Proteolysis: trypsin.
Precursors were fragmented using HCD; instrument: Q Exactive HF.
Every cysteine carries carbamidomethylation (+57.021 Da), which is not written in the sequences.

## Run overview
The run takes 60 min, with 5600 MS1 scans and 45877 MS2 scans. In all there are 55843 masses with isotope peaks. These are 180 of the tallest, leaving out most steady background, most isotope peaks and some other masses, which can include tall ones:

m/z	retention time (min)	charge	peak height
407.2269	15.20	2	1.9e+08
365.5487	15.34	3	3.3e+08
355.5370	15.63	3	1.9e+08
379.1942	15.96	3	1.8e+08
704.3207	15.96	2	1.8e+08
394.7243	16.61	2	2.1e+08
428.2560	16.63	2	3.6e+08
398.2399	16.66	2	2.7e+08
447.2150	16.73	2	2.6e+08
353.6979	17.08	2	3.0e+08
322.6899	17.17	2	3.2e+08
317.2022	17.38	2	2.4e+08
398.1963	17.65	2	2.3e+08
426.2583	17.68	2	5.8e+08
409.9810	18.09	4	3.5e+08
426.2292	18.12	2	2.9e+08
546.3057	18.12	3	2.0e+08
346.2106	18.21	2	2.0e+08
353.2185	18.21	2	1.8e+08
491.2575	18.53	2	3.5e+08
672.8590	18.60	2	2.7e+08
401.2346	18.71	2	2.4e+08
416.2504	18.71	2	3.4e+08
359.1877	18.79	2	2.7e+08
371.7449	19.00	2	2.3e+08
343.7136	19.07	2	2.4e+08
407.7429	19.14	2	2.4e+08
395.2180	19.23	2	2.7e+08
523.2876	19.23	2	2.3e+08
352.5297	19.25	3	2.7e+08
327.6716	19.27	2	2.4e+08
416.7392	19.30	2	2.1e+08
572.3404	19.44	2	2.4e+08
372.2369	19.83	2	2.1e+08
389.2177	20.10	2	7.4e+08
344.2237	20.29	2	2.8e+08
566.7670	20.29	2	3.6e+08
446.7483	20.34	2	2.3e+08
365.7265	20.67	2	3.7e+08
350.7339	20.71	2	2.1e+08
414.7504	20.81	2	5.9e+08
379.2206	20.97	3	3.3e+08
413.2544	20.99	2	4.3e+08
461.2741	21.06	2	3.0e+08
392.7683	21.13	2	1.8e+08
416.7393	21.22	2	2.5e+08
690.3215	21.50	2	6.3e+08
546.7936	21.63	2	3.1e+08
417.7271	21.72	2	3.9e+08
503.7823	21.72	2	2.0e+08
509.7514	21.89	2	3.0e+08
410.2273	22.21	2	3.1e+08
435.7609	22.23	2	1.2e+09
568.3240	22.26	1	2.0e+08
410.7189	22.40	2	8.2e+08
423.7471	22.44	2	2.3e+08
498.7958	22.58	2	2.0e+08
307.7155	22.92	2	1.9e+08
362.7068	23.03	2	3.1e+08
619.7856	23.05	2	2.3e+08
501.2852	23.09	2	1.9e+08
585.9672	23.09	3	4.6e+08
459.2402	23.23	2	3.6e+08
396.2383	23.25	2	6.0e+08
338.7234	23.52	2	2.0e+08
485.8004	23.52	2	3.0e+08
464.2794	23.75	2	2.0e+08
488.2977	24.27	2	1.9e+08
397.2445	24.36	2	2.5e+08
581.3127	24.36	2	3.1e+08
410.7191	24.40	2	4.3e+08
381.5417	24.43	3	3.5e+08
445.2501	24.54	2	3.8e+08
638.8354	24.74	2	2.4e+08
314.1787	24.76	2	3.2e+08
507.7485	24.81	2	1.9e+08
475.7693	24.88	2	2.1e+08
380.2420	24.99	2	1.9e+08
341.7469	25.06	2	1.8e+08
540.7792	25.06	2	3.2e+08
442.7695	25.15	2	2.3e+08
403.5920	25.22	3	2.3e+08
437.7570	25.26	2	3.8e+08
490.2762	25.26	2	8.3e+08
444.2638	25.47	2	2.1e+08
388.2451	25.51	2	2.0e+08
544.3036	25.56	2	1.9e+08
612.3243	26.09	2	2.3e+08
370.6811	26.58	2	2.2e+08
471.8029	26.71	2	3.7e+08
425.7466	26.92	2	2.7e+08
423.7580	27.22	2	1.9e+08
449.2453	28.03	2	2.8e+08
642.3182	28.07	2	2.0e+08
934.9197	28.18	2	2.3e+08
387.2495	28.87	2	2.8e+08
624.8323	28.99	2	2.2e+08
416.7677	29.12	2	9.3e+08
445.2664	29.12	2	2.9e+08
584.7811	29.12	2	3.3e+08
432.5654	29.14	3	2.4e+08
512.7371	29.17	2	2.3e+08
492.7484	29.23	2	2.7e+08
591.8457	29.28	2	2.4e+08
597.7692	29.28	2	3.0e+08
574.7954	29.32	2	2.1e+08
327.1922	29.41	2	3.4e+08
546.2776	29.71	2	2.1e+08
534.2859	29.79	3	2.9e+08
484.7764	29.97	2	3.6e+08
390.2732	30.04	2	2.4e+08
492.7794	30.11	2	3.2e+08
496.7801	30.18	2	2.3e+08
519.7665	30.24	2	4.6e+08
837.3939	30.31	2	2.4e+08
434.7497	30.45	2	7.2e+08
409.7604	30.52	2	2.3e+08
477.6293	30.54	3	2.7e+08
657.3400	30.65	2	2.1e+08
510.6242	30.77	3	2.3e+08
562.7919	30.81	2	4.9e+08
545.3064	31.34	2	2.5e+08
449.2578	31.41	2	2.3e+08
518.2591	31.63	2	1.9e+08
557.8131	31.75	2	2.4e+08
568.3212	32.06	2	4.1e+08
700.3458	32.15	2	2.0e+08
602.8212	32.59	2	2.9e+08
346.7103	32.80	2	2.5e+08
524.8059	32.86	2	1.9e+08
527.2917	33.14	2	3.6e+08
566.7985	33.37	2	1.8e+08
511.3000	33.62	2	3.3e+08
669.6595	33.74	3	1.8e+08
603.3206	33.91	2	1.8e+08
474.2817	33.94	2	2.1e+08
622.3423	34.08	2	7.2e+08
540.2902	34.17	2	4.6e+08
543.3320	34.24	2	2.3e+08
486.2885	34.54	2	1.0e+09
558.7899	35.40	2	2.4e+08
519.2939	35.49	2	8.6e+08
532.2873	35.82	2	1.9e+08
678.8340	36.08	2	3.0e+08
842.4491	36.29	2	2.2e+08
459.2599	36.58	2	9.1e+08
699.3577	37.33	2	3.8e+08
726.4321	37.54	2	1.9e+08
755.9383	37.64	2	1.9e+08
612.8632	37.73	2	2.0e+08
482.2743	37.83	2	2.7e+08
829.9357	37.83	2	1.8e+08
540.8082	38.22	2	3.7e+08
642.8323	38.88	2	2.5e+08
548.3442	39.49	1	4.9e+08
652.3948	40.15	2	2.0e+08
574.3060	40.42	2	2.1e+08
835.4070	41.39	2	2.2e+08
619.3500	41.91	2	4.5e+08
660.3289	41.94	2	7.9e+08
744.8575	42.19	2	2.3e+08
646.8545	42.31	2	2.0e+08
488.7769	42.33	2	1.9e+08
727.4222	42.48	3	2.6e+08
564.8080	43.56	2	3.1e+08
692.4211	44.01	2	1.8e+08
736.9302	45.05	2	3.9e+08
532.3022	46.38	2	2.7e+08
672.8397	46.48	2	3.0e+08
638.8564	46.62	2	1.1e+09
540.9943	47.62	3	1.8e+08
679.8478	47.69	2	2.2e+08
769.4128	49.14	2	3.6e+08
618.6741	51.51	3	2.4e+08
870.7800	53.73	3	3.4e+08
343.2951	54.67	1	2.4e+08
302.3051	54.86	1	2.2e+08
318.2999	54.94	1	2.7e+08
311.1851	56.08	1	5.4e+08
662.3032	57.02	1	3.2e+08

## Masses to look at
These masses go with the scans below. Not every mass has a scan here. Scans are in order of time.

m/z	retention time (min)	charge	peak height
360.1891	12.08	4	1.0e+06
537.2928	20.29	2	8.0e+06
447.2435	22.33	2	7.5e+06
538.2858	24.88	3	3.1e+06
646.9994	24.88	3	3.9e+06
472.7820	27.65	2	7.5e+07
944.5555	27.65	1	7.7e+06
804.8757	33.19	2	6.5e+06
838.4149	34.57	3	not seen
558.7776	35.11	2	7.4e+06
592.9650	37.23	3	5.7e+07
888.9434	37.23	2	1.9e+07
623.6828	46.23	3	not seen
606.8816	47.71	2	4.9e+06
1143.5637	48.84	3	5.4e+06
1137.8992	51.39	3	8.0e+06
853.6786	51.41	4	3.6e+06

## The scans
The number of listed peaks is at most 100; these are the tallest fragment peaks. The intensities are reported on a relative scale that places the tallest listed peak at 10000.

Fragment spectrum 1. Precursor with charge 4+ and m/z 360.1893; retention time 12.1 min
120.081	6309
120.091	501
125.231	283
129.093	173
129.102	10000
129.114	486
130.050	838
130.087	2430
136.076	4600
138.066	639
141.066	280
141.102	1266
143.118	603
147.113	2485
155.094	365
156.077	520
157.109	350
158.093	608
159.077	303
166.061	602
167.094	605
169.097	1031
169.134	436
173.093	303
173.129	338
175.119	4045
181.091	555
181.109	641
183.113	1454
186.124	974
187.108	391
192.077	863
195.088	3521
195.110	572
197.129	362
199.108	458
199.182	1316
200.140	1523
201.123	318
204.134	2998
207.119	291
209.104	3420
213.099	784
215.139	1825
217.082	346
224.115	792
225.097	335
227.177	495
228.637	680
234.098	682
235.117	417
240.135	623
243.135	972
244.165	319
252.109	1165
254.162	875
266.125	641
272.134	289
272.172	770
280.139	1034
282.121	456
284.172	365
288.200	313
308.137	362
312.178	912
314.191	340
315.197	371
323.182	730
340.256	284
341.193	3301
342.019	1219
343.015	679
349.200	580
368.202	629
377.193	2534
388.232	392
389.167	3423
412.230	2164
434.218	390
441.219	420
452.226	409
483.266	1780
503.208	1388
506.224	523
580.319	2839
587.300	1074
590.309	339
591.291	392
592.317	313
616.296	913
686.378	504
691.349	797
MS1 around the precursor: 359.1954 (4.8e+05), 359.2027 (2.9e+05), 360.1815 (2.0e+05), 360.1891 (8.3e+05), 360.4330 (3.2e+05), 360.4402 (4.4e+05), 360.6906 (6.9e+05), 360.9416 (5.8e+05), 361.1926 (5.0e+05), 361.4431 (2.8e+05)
Proposed sequence: HGGHNILEPAAHGK [very strong]
Annotated peaks: y1-H2O 129.102, y1-NH3 130.087, y1 147.113, a2 167.094, y2-H2O 186.124, y2-NH3 187.108, b2 195.088, y2 204.134, a3 224.115, b3-H2O 234.098, int(PAA) 240.135, b3 252.109, int(AHG) 266.125, int(AAH) 280.139, y3-H2O 323.182, y3 341.193, int(PAAH) 377.193, b4 389.167, y4 412.230, y5 483.266, b5 503.208, y6 580.319, b6 616.296, y7-H2O 691.349

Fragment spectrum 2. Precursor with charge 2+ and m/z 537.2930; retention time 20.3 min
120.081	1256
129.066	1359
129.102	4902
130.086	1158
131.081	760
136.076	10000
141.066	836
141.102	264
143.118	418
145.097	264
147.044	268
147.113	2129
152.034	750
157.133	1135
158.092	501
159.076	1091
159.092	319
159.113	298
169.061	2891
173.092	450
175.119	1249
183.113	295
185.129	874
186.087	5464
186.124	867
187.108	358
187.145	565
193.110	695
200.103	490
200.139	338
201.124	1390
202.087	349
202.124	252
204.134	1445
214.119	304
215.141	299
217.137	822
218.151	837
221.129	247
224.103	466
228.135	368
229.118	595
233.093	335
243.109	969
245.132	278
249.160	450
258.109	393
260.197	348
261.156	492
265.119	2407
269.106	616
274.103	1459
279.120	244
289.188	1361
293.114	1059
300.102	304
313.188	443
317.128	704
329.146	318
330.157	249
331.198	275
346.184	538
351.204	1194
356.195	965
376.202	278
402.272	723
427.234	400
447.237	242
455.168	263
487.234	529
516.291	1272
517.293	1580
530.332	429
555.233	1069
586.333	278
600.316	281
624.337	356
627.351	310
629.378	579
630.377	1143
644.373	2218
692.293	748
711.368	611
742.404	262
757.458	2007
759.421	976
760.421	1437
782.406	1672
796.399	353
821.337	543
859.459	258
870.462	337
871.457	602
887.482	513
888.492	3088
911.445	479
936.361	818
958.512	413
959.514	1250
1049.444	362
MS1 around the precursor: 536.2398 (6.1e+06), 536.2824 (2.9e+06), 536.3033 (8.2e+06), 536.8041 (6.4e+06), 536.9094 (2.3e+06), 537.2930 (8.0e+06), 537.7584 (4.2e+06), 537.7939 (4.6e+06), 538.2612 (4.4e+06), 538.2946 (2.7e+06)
Proposed sequence: GQMLNQIAAK [very strong]
Annotated peaks: y1-H2O 129.102, y1-NH3 130.086, y1 147.113, a2 158.092, b2-NH3 169.061, b2 186.087, y2-H2O 200.139, y2-NH3 201.124, y2 218.151, y3 289.188, b3-NH3 300.102, b3 317.128, int(LNQ) 356.195, y4 402.272, int(NQIA) 427.234, int(QMLN) 487.234, y5 530.332, y6-NH3 627.351, y6 644.373, y7 757.458, y8 888.492
Probable second peptide in the scan: IAQEIGLGNR [z=2] - y1 175.119, b2 185.129, b3 313.188, y3 346.184, y5 516.291, y6 629.378

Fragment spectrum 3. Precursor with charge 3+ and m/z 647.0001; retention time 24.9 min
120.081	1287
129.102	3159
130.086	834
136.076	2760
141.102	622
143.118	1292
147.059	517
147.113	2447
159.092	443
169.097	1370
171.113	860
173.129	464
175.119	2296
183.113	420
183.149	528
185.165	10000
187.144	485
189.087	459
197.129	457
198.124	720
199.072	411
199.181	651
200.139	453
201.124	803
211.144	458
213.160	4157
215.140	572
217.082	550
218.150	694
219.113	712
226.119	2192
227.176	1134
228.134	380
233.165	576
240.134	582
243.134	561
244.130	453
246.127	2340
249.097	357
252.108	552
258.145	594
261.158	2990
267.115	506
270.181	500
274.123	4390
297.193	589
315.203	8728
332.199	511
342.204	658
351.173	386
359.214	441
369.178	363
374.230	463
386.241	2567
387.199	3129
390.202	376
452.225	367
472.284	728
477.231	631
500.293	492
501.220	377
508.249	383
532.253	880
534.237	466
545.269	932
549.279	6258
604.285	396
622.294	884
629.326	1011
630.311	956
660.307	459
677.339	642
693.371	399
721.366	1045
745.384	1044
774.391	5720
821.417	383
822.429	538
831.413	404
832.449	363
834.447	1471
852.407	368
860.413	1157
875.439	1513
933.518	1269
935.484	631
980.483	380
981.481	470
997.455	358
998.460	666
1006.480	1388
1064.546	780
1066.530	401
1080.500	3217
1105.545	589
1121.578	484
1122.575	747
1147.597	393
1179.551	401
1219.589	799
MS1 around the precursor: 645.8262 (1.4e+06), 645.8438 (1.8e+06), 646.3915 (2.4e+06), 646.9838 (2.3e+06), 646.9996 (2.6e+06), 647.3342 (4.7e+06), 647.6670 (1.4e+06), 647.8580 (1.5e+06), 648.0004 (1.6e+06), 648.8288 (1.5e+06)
Proposed sequence: VIEIQHNVMTPQPYNR [very strong]
Annotated peaks: imm. Y 136.076, y1 175.119, a2 185.165, b2 213.160, b3 342.204, y3 452.225, int(EIQH) 508.249, y4-NH3 532.253, y4 549.279, y5-NH3 660.307, y5 677.339, y6 774.391, b7 834.447, y7 875.439, b8 933.518, y8 1006.480, y9 1105.545, b10-H2O 1147.597, y10 1219.589

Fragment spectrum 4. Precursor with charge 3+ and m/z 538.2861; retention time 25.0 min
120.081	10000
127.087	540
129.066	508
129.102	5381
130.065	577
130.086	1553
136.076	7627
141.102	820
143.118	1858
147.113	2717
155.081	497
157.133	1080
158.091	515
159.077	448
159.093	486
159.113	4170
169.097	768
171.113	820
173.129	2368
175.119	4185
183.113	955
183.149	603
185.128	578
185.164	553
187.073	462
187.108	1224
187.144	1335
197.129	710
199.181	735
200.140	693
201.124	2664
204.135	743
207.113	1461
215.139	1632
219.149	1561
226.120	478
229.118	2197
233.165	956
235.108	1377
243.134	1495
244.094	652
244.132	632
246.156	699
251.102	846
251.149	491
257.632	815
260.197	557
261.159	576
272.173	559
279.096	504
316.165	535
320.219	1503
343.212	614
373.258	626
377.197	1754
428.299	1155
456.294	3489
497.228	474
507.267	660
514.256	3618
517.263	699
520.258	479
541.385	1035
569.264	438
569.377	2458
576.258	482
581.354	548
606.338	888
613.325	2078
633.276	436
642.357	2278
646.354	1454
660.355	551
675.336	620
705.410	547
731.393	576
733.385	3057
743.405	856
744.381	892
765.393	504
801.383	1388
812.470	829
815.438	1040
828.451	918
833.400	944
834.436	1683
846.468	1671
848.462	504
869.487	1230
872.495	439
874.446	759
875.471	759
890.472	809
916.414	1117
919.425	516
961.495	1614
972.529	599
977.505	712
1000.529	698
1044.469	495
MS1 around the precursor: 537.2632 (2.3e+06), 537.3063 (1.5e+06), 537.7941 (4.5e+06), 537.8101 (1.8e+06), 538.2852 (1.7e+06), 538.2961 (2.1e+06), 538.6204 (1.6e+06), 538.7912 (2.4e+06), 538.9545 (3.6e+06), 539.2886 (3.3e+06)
Proposed sequence: RVSIIQDGMVHMAR [very strong]
Annotated peaks: b2-NH3++ 120.081, y1-NH3 158.091, y1 175.119, y2 246.156, y4++ 257.632, b3 343.212, y3 377.197, a4 428.299, b4 456.294, y4-NH3 497.228, y4 514.256, a5 541.385, b5 569.377, y5 613.325, y7 801.383, b7 812.470, b8 869.487, y8 916.414, a9 972.529, b9 1000.529, y9 1044.469

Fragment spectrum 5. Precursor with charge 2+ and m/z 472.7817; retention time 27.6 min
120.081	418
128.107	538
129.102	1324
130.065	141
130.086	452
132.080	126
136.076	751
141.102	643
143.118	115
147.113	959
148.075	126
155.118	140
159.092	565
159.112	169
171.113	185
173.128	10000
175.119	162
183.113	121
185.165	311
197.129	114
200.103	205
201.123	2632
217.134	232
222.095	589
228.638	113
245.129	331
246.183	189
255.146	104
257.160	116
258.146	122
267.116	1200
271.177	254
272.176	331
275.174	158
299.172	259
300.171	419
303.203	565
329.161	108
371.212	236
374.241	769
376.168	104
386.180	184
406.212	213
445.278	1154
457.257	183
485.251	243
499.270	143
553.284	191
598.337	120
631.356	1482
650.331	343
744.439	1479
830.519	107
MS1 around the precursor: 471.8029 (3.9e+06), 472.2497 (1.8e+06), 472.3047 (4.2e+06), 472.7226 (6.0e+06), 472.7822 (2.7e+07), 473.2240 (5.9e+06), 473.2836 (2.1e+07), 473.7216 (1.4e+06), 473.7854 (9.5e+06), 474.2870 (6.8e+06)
Proposed sequence: TVIWAAGVK [very strong]
Annotated peaks: y1-H2O 129.102, y1-NH3 130.086, y1 147.113, imm. W 159.092, a2 173.128, b2-H2O 183.113, int(AAG) 200.103, b2 201.123, y2 246.183, int(IW-CO) 272.176, int(AAGV) 299.172, int(IW) 300.171, y3 303.203, int(WAA) 329.161, y4 374.241, int(WAAG) 386.180, y5 445.278, y6 631.356, y7 744.439

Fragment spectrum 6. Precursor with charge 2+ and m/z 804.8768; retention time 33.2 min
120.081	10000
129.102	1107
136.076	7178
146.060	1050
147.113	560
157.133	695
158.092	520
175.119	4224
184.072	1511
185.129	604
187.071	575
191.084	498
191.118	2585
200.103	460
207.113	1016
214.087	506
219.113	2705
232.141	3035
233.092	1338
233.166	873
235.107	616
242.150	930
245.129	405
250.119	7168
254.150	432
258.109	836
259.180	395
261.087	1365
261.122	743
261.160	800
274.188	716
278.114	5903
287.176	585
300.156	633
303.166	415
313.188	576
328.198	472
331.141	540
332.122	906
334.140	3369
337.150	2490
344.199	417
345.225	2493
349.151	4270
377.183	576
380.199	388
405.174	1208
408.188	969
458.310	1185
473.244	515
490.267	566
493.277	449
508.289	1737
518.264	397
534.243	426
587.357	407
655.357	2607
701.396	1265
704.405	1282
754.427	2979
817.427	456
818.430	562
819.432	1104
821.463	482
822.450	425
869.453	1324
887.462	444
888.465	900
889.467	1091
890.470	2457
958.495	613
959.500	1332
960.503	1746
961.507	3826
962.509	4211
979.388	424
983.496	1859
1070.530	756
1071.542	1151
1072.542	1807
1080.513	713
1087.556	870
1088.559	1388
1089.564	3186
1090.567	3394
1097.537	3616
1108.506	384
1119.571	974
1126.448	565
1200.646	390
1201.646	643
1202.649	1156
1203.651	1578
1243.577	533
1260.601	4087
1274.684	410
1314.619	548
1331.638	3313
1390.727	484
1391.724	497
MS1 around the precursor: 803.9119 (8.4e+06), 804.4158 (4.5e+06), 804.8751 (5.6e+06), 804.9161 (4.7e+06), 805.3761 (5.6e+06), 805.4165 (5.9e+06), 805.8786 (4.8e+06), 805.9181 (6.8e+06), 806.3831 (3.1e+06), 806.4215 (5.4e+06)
Proposed sequence: NYAYNNDVFYIGR [very strong]
Annotated peaks: imm. F 120.081, imm. Y 136.076, y1-NH3 158.092, y1 175.119, int(YA-CO) 207.113, y2 232.141, int(YA) 235.107, a2 250.119, b2-NH3 261.087, b2 278.114, y3-NH3 328.198, b3-H2O 331.141, b3-NH3 332.122, y3 345.225, b3 349.151, y4 508.289, y5 655.357, y6 754.427, y7 869.453, y8 983.496, y9-NH3 1080.513, y9 1097.537, y10-NH3 1243.577, y10 1260.601, y11-NH3 1314.619, y11 1331.638

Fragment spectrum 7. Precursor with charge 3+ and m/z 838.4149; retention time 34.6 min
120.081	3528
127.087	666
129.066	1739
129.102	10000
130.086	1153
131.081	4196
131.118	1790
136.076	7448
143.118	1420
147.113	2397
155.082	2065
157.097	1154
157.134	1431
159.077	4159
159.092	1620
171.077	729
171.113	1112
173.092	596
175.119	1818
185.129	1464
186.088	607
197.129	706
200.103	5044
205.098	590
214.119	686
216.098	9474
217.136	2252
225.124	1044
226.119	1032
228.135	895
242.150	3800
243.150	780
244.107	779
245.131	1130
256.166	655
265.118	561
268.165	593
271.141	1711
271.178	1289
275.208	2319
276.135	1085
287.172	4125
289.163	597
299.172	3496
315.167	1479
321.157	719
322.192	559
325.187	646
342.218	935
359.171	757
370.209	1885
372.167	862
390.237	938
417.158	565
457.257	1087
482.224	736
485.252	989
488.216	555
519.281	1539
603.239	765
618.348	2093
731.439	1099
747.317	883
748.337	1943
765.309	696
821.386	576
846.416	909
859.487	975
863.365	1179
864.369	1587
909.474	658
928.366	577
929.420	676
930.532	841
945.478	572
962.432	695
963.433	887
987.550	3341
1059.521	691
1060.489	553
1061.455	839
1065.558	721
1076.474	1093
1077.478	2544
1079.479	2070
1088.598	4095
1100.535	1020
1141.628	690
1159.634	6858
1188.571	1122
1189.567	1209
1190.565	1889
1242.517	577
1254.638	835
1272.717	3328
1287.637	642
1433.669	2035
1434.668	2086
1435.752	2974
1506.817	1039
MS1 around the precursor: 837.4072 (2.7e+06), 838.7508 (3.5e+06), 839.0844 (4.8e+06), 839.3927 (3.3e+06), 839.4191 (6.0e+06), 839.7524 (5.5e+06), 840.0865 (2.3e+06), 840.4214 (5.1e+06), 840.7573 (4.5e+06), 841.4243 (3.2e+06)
Proposed sequence: GAAVAIATPFNEDGMGVNYDELKK selected as M+3 [strong]
Annotated peaks: imm. F 120.081, b2 129.066, y1-H2O 129.102, y1-NH3 130.086, imm. Y 136.076, y1 147.113, b3 200.103, a4 271.178, y2 275.208, b4 299.172, b5 370.209, y7 909.474, y9 1065.558

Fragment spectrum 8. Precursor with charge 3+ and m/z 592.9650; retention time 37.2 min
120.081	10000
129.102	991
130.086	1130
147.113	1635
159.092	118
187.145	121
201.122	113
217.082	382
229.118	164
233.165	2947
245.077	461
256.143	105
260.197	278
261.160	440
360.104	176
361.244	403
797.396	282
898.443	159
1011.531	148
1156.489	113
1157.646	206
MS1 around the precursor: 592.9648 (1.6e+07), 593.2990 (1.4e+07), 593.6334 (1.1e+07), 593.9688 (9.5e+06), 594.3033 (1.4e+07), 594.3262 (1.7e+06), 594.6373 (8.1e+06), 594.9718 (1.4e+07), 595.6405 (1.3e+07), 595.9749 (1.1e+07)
Proposed sequence: FLDEDPWERLDTLK [strong]
Annotated peaks: imm. F 120.081, y1-H2O 129.102, y1-NH3 130.086, y1 147.113, imm. W 159.092, int(LD-CO) 201.122, int(DT) 217.082, int(LD) 229.118, a2 233.165, int(DE) 245.077, y2 260.197, b2 261.160, int(DED) 360.104, y3 361.244, int(PWERLD) 797.396, y9 1157.646

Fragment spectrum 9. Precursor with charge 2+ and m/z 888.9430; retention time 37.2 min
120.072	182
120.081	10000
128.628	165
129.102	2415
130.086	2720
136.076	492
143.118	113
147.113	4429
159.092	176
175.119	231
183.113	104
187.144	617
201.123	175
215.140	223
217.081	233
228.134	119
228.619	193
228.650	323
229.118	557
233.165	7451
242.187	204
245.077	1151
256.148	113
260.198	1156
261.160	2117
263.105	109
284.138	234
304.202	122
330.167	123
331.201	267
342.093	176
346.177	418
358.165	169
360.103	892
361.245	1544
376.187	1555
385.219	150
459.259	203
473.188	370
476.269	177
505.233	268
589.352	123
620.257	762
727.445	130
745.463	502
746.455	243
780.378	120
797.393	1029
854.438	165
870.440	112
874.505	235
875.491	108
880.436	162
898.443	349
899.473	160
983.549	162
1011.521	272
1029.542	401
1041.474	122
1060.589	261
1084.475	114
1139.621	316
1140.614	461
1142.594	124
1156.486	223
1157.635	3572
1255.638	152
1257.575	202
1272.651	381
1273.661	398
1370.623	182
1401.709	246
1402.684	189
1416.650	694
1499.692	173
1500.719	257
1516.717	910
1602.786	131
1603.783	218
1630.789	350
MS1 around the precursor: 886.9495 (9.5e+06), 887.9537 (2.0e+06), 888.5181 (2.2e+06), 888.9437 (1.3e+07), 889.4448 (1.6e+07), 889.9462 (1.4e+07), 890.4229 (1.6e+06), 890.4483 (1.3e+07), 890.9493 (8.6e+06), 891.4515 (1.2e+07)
Same neutral mass as scan 8, in a different charge state and at about the same time. The peaks in common include that scan's b2, y1, y2, y3 and y9.
Proposed sequence: FLDEDPWERLDTLK [very strong]
Annotated peaks: imm. F 120.081, y1-H2O 129.102, y1-NH3 130.086, y1 147.113, imm. W 159.092, int(TL-CO) 187.144, int(LD-CO) 201.123, int(TL) 215.140, int(DT) 217.081, int(LD) 229.118, a2 233.165, y2-H2O 242.187, int(DE) 245.077, y2 260.198, b2 261.160, int(PW) 284.138, int(LDT) 330.167, int(DED-H2O) 342.093, int(DED) 360.103, y3 361.245, b3 376.187, int(RLD) 385.219, int(LDED) 473.188, y4 476.269, b4 505.233, y5 589.352, b5 620.257, y6-H2O 727.445, y6 745.463, int(PWERLD) 797.393, y7 874.505, precursor-NH3++ 880.436, y8 1060.589, y9-H2O 1139.621, y9-NH3 1140.614, y9 1157.635, y10-NH3 1255.638, y10 1272.651, y10 M+1 1273.661, y11 1401.709, b11 1416.650, b12-H2O 1499.692, y12 1516.717, a13 1602.786, a13 M+1 1603.783, b13 1630.789

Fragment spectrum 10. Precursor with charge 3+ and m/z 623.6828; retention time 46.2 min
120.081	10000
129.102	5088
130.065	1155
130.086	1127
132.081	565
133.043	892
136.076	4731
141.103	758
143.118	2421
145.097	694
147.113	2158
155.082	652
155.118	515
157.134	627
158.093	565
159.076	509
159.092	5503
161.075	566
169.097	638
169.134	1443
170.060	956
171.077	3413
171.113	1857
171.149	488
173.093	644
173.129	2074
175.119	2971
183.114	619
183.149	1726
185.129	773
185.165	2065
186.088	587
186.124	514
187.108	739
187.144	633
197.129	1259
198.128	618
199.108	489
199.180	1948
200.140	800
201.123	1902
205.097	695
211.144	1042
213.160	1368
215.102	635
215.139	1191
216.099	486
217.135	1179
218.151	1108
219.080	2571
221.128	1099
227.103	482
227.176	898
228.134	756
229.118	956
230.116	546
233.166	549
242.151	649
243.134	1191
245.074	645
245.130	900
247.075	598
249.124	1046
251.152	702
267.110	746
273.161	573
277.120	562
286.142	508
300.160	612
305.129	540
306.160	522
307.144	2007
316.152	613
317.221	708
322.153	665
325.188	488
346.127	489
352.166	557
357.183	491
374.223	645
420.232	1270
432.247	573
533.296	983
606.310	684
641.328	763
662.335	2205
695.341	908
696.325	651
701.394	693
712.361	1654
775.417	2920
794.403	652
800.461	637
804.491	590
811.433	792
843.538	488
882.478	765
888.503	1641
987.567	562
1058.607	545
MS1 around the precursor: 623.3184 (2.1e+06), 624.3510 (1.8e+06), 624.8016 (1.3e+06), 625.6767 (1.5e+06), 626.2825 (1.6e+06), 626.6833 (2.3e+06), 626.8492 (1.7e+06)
Proposed sequence: VADQLNAVAVLIETDVAK [very strong]
Annotated peaks: y1-H2O 129.102, y1-NH3 130.086, a2 143.118, y1 147.113, b2 171.113, y2-H2O 200.140, y2-NH3 201.123, y2 218.151, int(AVA) 242.151, b3 286.142, int(TDV) 316.152, y3 317.221, int(ETD) 346.127, y4 432.247, y5 533.296, b6 641.328, y6 662.335, b7-NH3 695.341, b7 712.361, y7 775.417, b8-NH3 794.403, b8 811.433, b9 882.478, y8 888.503, y9 987.567, y10 1058.607

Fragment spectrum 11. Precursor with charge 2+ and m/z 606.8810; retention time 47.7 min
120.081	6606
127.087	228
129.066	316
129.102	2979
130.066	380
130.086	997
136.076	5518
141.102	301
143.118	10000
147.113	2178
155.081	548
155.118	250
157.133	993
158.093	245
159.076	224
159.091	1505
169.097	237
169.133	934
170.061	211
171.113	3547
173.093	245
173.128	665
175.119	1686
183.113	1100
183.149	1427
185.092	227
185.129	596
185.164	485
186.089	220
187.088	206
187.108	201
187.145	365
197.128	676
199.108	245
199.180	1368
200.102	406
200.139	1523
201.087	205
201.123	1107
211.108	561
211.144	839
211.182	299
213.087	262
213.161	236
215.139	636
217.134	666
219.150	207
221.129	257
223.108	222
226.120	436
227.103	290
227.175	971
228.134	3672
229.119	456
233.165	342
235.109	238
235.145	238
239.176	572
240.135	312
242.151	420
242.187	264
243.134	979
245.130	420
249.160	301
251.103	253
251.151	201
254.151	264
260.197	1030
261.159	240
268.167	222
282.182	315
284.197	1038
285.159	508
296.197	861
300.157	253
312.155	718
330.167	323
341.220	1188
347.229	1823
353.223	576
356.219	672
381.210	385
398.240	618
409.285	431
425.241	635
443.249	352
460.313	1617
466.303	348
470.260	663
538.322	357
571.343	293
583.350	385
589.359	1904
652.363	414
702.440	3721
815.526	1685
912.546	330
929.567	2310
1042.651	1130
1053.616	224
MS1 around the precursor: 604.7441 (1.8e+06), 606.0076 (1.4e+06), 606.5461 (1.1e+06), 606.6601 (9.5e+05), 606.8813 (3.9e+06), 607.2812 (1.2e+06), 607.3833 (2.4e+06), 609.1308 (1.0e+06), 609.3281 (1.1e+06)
Proposed sequence: GILNILELSLK [very strong]
Annotated peaks: y1-H2O 129.102, y1-NH3 130.086, a2 143.118, y1 147.113, b2 171.113, y2-H2O 242.187, y2 260.197, b3 284.197, int(ELS-H2O) 312.155, int(ELS) 330.167, int(ILN) 341.220, y3 347.229, int(ILE) 356.219, b4-NH3 381.210, b4 398.240, int(LELS) 443.249, y4 460.313, int(NILE) 470.260, y5-H2O 571.343, y5 589.359, y6 702.440, y7 815.526, y8-NH3 912.546, y8 929.567, y9 1042.651

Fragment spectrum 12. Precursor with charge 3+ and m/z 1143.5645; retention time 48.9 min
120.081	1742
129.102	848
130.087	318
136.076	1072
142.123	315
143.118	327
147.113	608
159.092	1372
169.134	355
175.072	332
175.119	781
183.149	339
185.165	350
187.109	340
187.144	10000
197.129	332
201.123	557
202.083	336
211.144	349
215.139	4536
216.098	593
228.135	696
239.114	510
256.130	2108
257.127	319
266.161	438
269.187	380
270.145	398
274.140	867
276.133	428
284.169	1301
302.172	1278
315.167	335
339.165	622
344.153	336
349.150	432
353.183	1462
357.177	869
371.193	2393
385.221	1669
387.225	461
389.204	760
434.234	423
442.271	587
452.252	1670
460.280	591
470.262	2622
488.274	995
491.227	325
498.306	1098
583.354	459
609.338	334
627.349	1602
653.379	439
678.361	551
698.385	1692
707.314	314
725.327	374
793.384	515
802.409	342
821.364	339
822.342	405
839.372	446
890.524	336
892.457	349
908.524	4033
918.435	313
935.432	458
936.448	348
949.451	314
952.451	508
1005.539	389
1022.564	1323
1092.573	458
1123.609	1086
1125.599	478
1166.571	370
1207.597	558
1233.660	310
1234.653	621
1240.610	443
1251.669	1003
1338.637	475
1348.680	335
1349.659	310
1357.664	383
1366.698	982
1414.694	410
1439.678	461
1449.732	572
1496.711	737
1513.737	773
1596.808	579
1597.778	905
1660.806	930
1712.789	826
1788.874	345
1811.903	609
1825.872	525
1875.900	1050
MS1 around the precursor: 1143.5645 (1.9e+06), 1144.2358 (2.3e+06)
Proposed sequence: TISSVINSFFGTNALSQFM(+15.99)DQTNPLAEITHK selected as M+1 [moderate]; else TISSVINSFFGTN(+0.98)ALSQFM(+15.99)DQTNPLAEITHK [very weak]; else TISSVIN(+0.98)SFFGTNALSQFM(+15.99)DQTNPLAEITHK [very weak]
A deamidated peptide is hard to tell from a heavier isotope of the unmodified one.
Annotated peaks for the first candidate: imm. F 120.081, y1-H2O 129.102, y1-NH3 130.087, y1 147.113, int(SS) 175.072, int(PL-CO) 183.149, int(SV) 187.109, a2 187.144, b2-H2O 197.129, int(IS) 201.123, int(NS) 202.083, int(PL) 211.144, b2 215.139, int(TN) 216.098, int(IN) 228.135, int(TH) 239.114, int(SSV-H2O) 256.130, y2-H2O 266.161, int(SSV) 274.140, int(QF) 276.133, y2 284.169, b3 302.172, int(INS) 315.167, int(NSF) 349.150, b4-H2O 371.193, y3 385.221, int(ISSV) 387.225, b4 389.204, a5 460.280, b5-H2O 470.262, b5 488.274, y4 498.306, b6-H2O 583.354, y5-H2O 609.338, y5 627.349, y6 698.385, y8-H2O 890.524, y8 908.524, y9-NH3 1005.539, y9 1022.564, y10 1123.609, y21++ 1166.571, y11-H2O 1233.660, y11-NH3 1234.653, y11 1251.669, y12-H2O 1348.680, y12-NH3 1349.659, y12 1366.698, y13-CH4SO 1449.732, y13-NH3 1496.711, y13 1513.737, y14-CH4SO 1596.808, y14 1660.806, y15 1788.874, y16-CH4SO 1811.903, y16 1875.900

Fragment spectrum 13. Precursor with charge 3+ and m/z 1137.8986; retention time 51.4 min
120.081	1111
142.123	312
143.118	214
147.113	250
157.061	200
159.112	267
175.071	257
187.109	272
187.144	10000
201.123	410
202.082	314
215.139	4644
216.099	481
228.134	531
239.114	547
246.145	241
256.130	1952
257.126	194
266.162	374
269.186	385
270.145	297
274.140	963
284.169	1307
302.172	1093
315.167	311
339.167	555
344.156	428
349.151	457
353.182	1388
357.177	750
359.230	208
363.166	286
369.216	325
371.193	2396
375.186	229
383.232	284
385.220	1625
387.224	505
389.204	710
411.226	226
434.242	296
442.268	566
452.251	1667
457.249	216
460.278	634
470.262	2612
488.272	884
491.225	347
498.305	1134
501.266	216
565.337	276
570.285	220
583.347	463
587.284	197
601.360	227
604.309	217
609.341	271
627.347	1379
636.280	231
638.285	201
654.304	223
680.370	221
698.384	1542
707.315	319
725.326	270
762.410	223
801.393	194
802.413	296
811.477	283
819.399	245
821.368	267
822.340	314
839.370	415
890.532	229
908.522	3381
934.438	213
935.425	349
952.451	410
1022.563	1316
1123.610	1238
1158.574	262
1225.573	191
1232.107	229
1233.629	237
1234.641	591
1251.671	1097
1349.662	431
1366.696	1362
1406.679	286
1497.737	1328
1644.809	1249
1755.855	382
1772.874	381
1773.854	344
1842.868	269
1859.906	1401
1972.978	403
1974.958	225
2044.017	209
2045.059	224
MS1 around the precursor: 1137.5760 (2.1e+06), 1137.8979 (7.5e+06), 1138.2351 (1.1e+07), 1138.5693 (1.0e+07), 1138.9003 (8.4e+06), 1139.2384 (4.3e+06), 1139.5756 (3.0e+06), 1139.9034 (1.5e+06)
Proposed sequence: TISSVINSFFGTNALSQFMDQTNPLAEITHK [very strong]
Annotated peaks: imm. F 120.081, y1 147.113, int(SS-H2O) 157.061, int(SV-CO) 159.112, int(SS) 175.071, int(SV) 187.109, a2 187.144, int(IS) 201.123, int(NS) 202.082, b2 215.139, int(TN) 216.099, int(IN) 228.134, int(TH) 239.114, int(SSV-H2O) 256.130, y2-H2O 266.162, int(SSV) 274.140, y2 284.169, b3 302.172, int(INS) 315.167, int(QTN) 344.156, int(NSF) 349.151, int(SQF) 363.166, b4-H2O 371.193, y3 385.220, int(ISSV) 387.224, b4 389.204, int(PLAE) 411.226, a5 460.278, b5-H2O 470.262, b5 488.272, y4 498.305, b6-H2O 583.347, b6 601.360, y5-H2O 609.341, y5 627.347, y6-H2O 680.370, y6 698.384, y7 811.477, y8 908.522, y9 1022.563, y10 1123.610, y21++ 1158.574, y22++ 1232.107, y11-NH3 1234.641, y11 1251.671, y12-NH3 1349.662, y12 1366.696, y13 1497.737, y14 1644.809, y15-NH3 1755.855, y15 1772.874, y16-NH3 1842.868, y16 1859.906, y17 1972.978, y18 2044.017

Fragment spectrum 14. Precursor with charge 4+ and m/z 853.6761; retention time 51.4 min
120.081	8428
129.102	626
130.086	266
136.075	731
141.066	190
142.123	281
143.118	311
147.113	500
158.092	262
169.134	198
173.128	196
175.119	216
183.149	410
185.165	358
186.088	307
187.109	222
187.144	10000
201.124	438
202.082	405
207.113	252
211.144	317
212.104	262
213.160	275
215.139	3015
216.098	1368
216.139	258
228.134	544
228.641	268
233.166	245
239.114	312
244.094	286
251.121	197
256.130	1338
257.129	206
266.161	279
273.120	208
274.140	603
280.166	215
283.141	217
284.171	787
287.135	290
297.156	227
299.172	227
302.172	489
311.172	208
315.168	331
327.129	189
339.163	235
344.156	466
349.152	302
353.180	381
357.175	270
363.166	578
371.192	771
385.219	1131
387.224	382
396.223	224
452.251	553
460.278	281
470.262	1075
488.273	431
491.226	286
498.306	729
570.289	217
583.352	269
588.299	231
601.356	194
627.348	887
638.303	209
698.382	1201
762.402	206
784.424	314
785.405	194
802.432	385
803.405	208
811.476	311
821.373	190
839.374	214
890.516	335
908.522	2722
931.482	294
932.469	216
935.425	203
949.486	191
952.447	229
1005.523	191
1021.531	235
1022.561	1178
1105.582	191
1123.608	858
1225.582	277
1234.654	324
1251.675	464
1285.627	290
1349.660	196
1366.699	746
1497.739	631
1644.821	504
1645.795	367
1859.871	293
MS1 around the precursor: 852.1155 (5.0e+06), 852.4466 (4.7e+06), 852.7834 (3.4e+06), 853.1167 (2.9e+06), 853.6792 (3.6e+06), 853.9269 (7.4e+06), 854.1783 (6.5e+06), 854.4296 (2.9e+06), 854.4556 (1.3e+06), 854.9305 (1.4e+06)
Same neutral mass as scan 13, at another charge and at about the same time. Shared peaks include that scan's y7, y8, y9, y10, y11, y12, y13 and y14.
Proposed sequence: TISSVINSFFGTNALSQFMDQTNPLAEITHK [very strong]
Annotated peaks: imm. F 120.081, y1-H2O 129.102, y1-NH3 130.086, y1 147.113, int(NA-CO) 158.092, int(IS-CO) 173.128, int(PL-CO) 183.149, int(VI-CO) 185.165, int(NA) 186.088, int(SV) 187.109, a2 187.144, int(IS) 201.124, int(NS) 202.082, int(PL) 211.144, int(NP) 212.104, int(VI) 213.160, b2 215.139, int(TN) 216.098, int(IN) 228.134, int(TH) 239.114, int(DQ) 244.094, int(SSV-H2O) 256.130, y2-H2O 266.161, int(GTN) 273.120, int(SSV) 274.140, y2 284.171, int(TNA) 287.135, int(INS-H2O) 297.156, int(NAL) 299.172, b3 302.172, int(INS) 315.168, int(QTN) 344.156, int(NSF) 349.152, int(SQF) 363.166, b4-H2O 371.192, y3 385.219, int(ISSV) 387.224, int(NPLA) 396.223, a5 460.278, b5-H2O 470.262, b5 488.273, y4 498.306, b6-H2O 583.352, b6 601.356, y5 627.348, y6 698.382, b8-H2O 784.424, b8-NH3 785.405, b8 802.432, y7 811.476, y8-H2O 890.516, y8 908.522, b9-H2O 931.482, b9-NH3 932.469, y9 1022.561, y10 1123.608, y11-NH3 1234.654, y11 1251.675, y12-NH3 1349.660, y12 1366.699, y13 1497.739, y14 1644.821

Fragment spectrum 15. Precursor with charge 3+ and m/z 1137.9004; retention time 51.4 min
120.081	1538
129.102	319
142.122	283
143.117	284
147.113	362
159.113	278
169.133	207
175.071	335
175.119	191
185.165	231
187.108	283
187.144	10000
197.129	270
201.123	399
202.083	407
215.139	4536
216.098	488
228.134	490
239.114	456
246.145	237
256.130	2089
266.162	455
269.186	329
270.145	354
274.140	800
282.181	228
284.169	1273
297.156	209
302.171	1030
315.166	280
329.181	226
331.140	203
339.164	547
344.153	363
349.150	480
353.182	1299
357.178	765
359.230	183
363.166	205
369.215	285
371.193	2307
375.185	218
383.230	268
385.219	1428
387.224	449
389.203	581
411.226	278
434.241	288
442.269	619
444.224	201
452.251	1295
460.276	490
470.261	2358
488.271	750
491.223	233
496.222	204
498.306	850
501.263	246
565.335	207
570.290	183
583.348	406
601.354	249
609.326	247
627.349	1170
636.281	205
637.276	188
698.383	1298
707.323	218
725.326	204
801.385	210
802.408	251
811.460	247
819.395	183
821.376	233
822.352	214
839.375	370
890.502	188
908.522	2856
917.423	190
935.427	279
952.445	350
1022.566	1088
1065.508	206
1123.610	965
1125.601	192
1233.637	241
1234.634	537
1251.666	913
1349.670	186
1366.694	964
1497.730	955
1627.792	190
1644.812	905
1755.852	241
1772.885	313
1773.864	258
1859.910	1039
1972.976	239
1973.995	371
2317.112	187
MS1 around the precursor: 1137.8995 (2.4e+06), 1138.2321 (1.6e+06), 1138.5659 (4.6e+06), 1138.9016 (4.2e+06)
The same neutral mass as scan 14, at another charge and at about the same time. Shared peaks include scan 14's y7, y8, y9, y10, y11, y12, y13 and y14.
Proposed sequence: TISSVINSFFGTNALSQFMDQTNPLAEITHK [very strong]
Annotated peaks: imm. F 120.081, y1-H2O 129.102, y1 147.113, int(SV-CO) 159.113, int(SS) 175.071, int(SV) 187.108, a2 187.144, b2-H2O 197.129, int(IS) 201.123, int(NS) 202.083, b2 215.139, int(TN) 216.098, int(IN) 228.134, int(TH) 239.114, int(SSV-H2O) 256.130, y2-H2O 266.162, int(SSV) 274.140, int(PLA) 282.181, y2 284.169, int(INS-H2O) 297.156, b3 302.171, int(INS) 315.166, int(LSQ) 329.181, int(NSF-H2O) 331.140, int(QTN) 344.153, int(NSF) 349.150, int(SQF) 363.166, b4-H2O 371.193, y3 385.219, int(ISSV) 387.224, b4 389.203, int(PLAE) 411.226, a5 460.276, b5-H2O 470.261, b5 488.271, int(NSFF) 496.222, y4 498.306, b6-H2O 583.348, b6 601.354, y5 627.349, y6 698.383, y7 811.460, y8-H2O 890.502, y8 908.522, y9 1022.566, y10 1123.610, y11-NH3 1234.634, y11 1251.666, y12-NH3 1349.670, y12 1366.694, y13 1497.730, y14-NH3 1627.792, y14 1644.812, y15-NH3 1755.852, y15 1772.885, y16 1859.910, y17 1972.976, y17 M+1 1973.995

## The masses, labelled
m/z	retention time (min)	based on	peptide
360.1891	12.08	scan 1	HGGHNILEPAAHGK
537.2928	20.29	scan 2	GQMLNQIAAK
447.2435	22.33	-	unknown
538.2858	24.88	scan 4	RVSIIQDGMVHMAR
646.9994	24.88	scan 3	VIEIQHNVMTPQPYNR
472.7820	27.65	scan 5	TVIWAAGVK
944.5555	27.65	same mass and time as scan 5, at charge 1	TVIWAAGVK
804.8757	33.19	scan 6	NYAYNNDVFYIGR
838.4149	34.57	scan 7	GAAVAIATPFNEDGMGVNYDELKK selected as M+3
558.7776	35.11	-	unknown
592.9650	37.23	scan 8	FLDEDPWERLDTLK
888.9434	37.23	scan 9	FLDEDPWERLDTLK
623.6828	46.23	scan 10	VADQLNAVAVLIETDVAK
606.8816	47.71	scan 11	GILNILELSLK
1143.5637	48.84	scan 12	TISSVINSFFGTNALSQFM(+15.99)DQTNPLAEITHK selected as M+1 (uncertain)
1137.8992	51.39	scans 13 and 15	TISSVINSFFGTNALSQFMDQTNPLAEITHK
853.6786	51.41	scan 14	TISSVINSFFGTNALSQFMDQTNPLAEITHK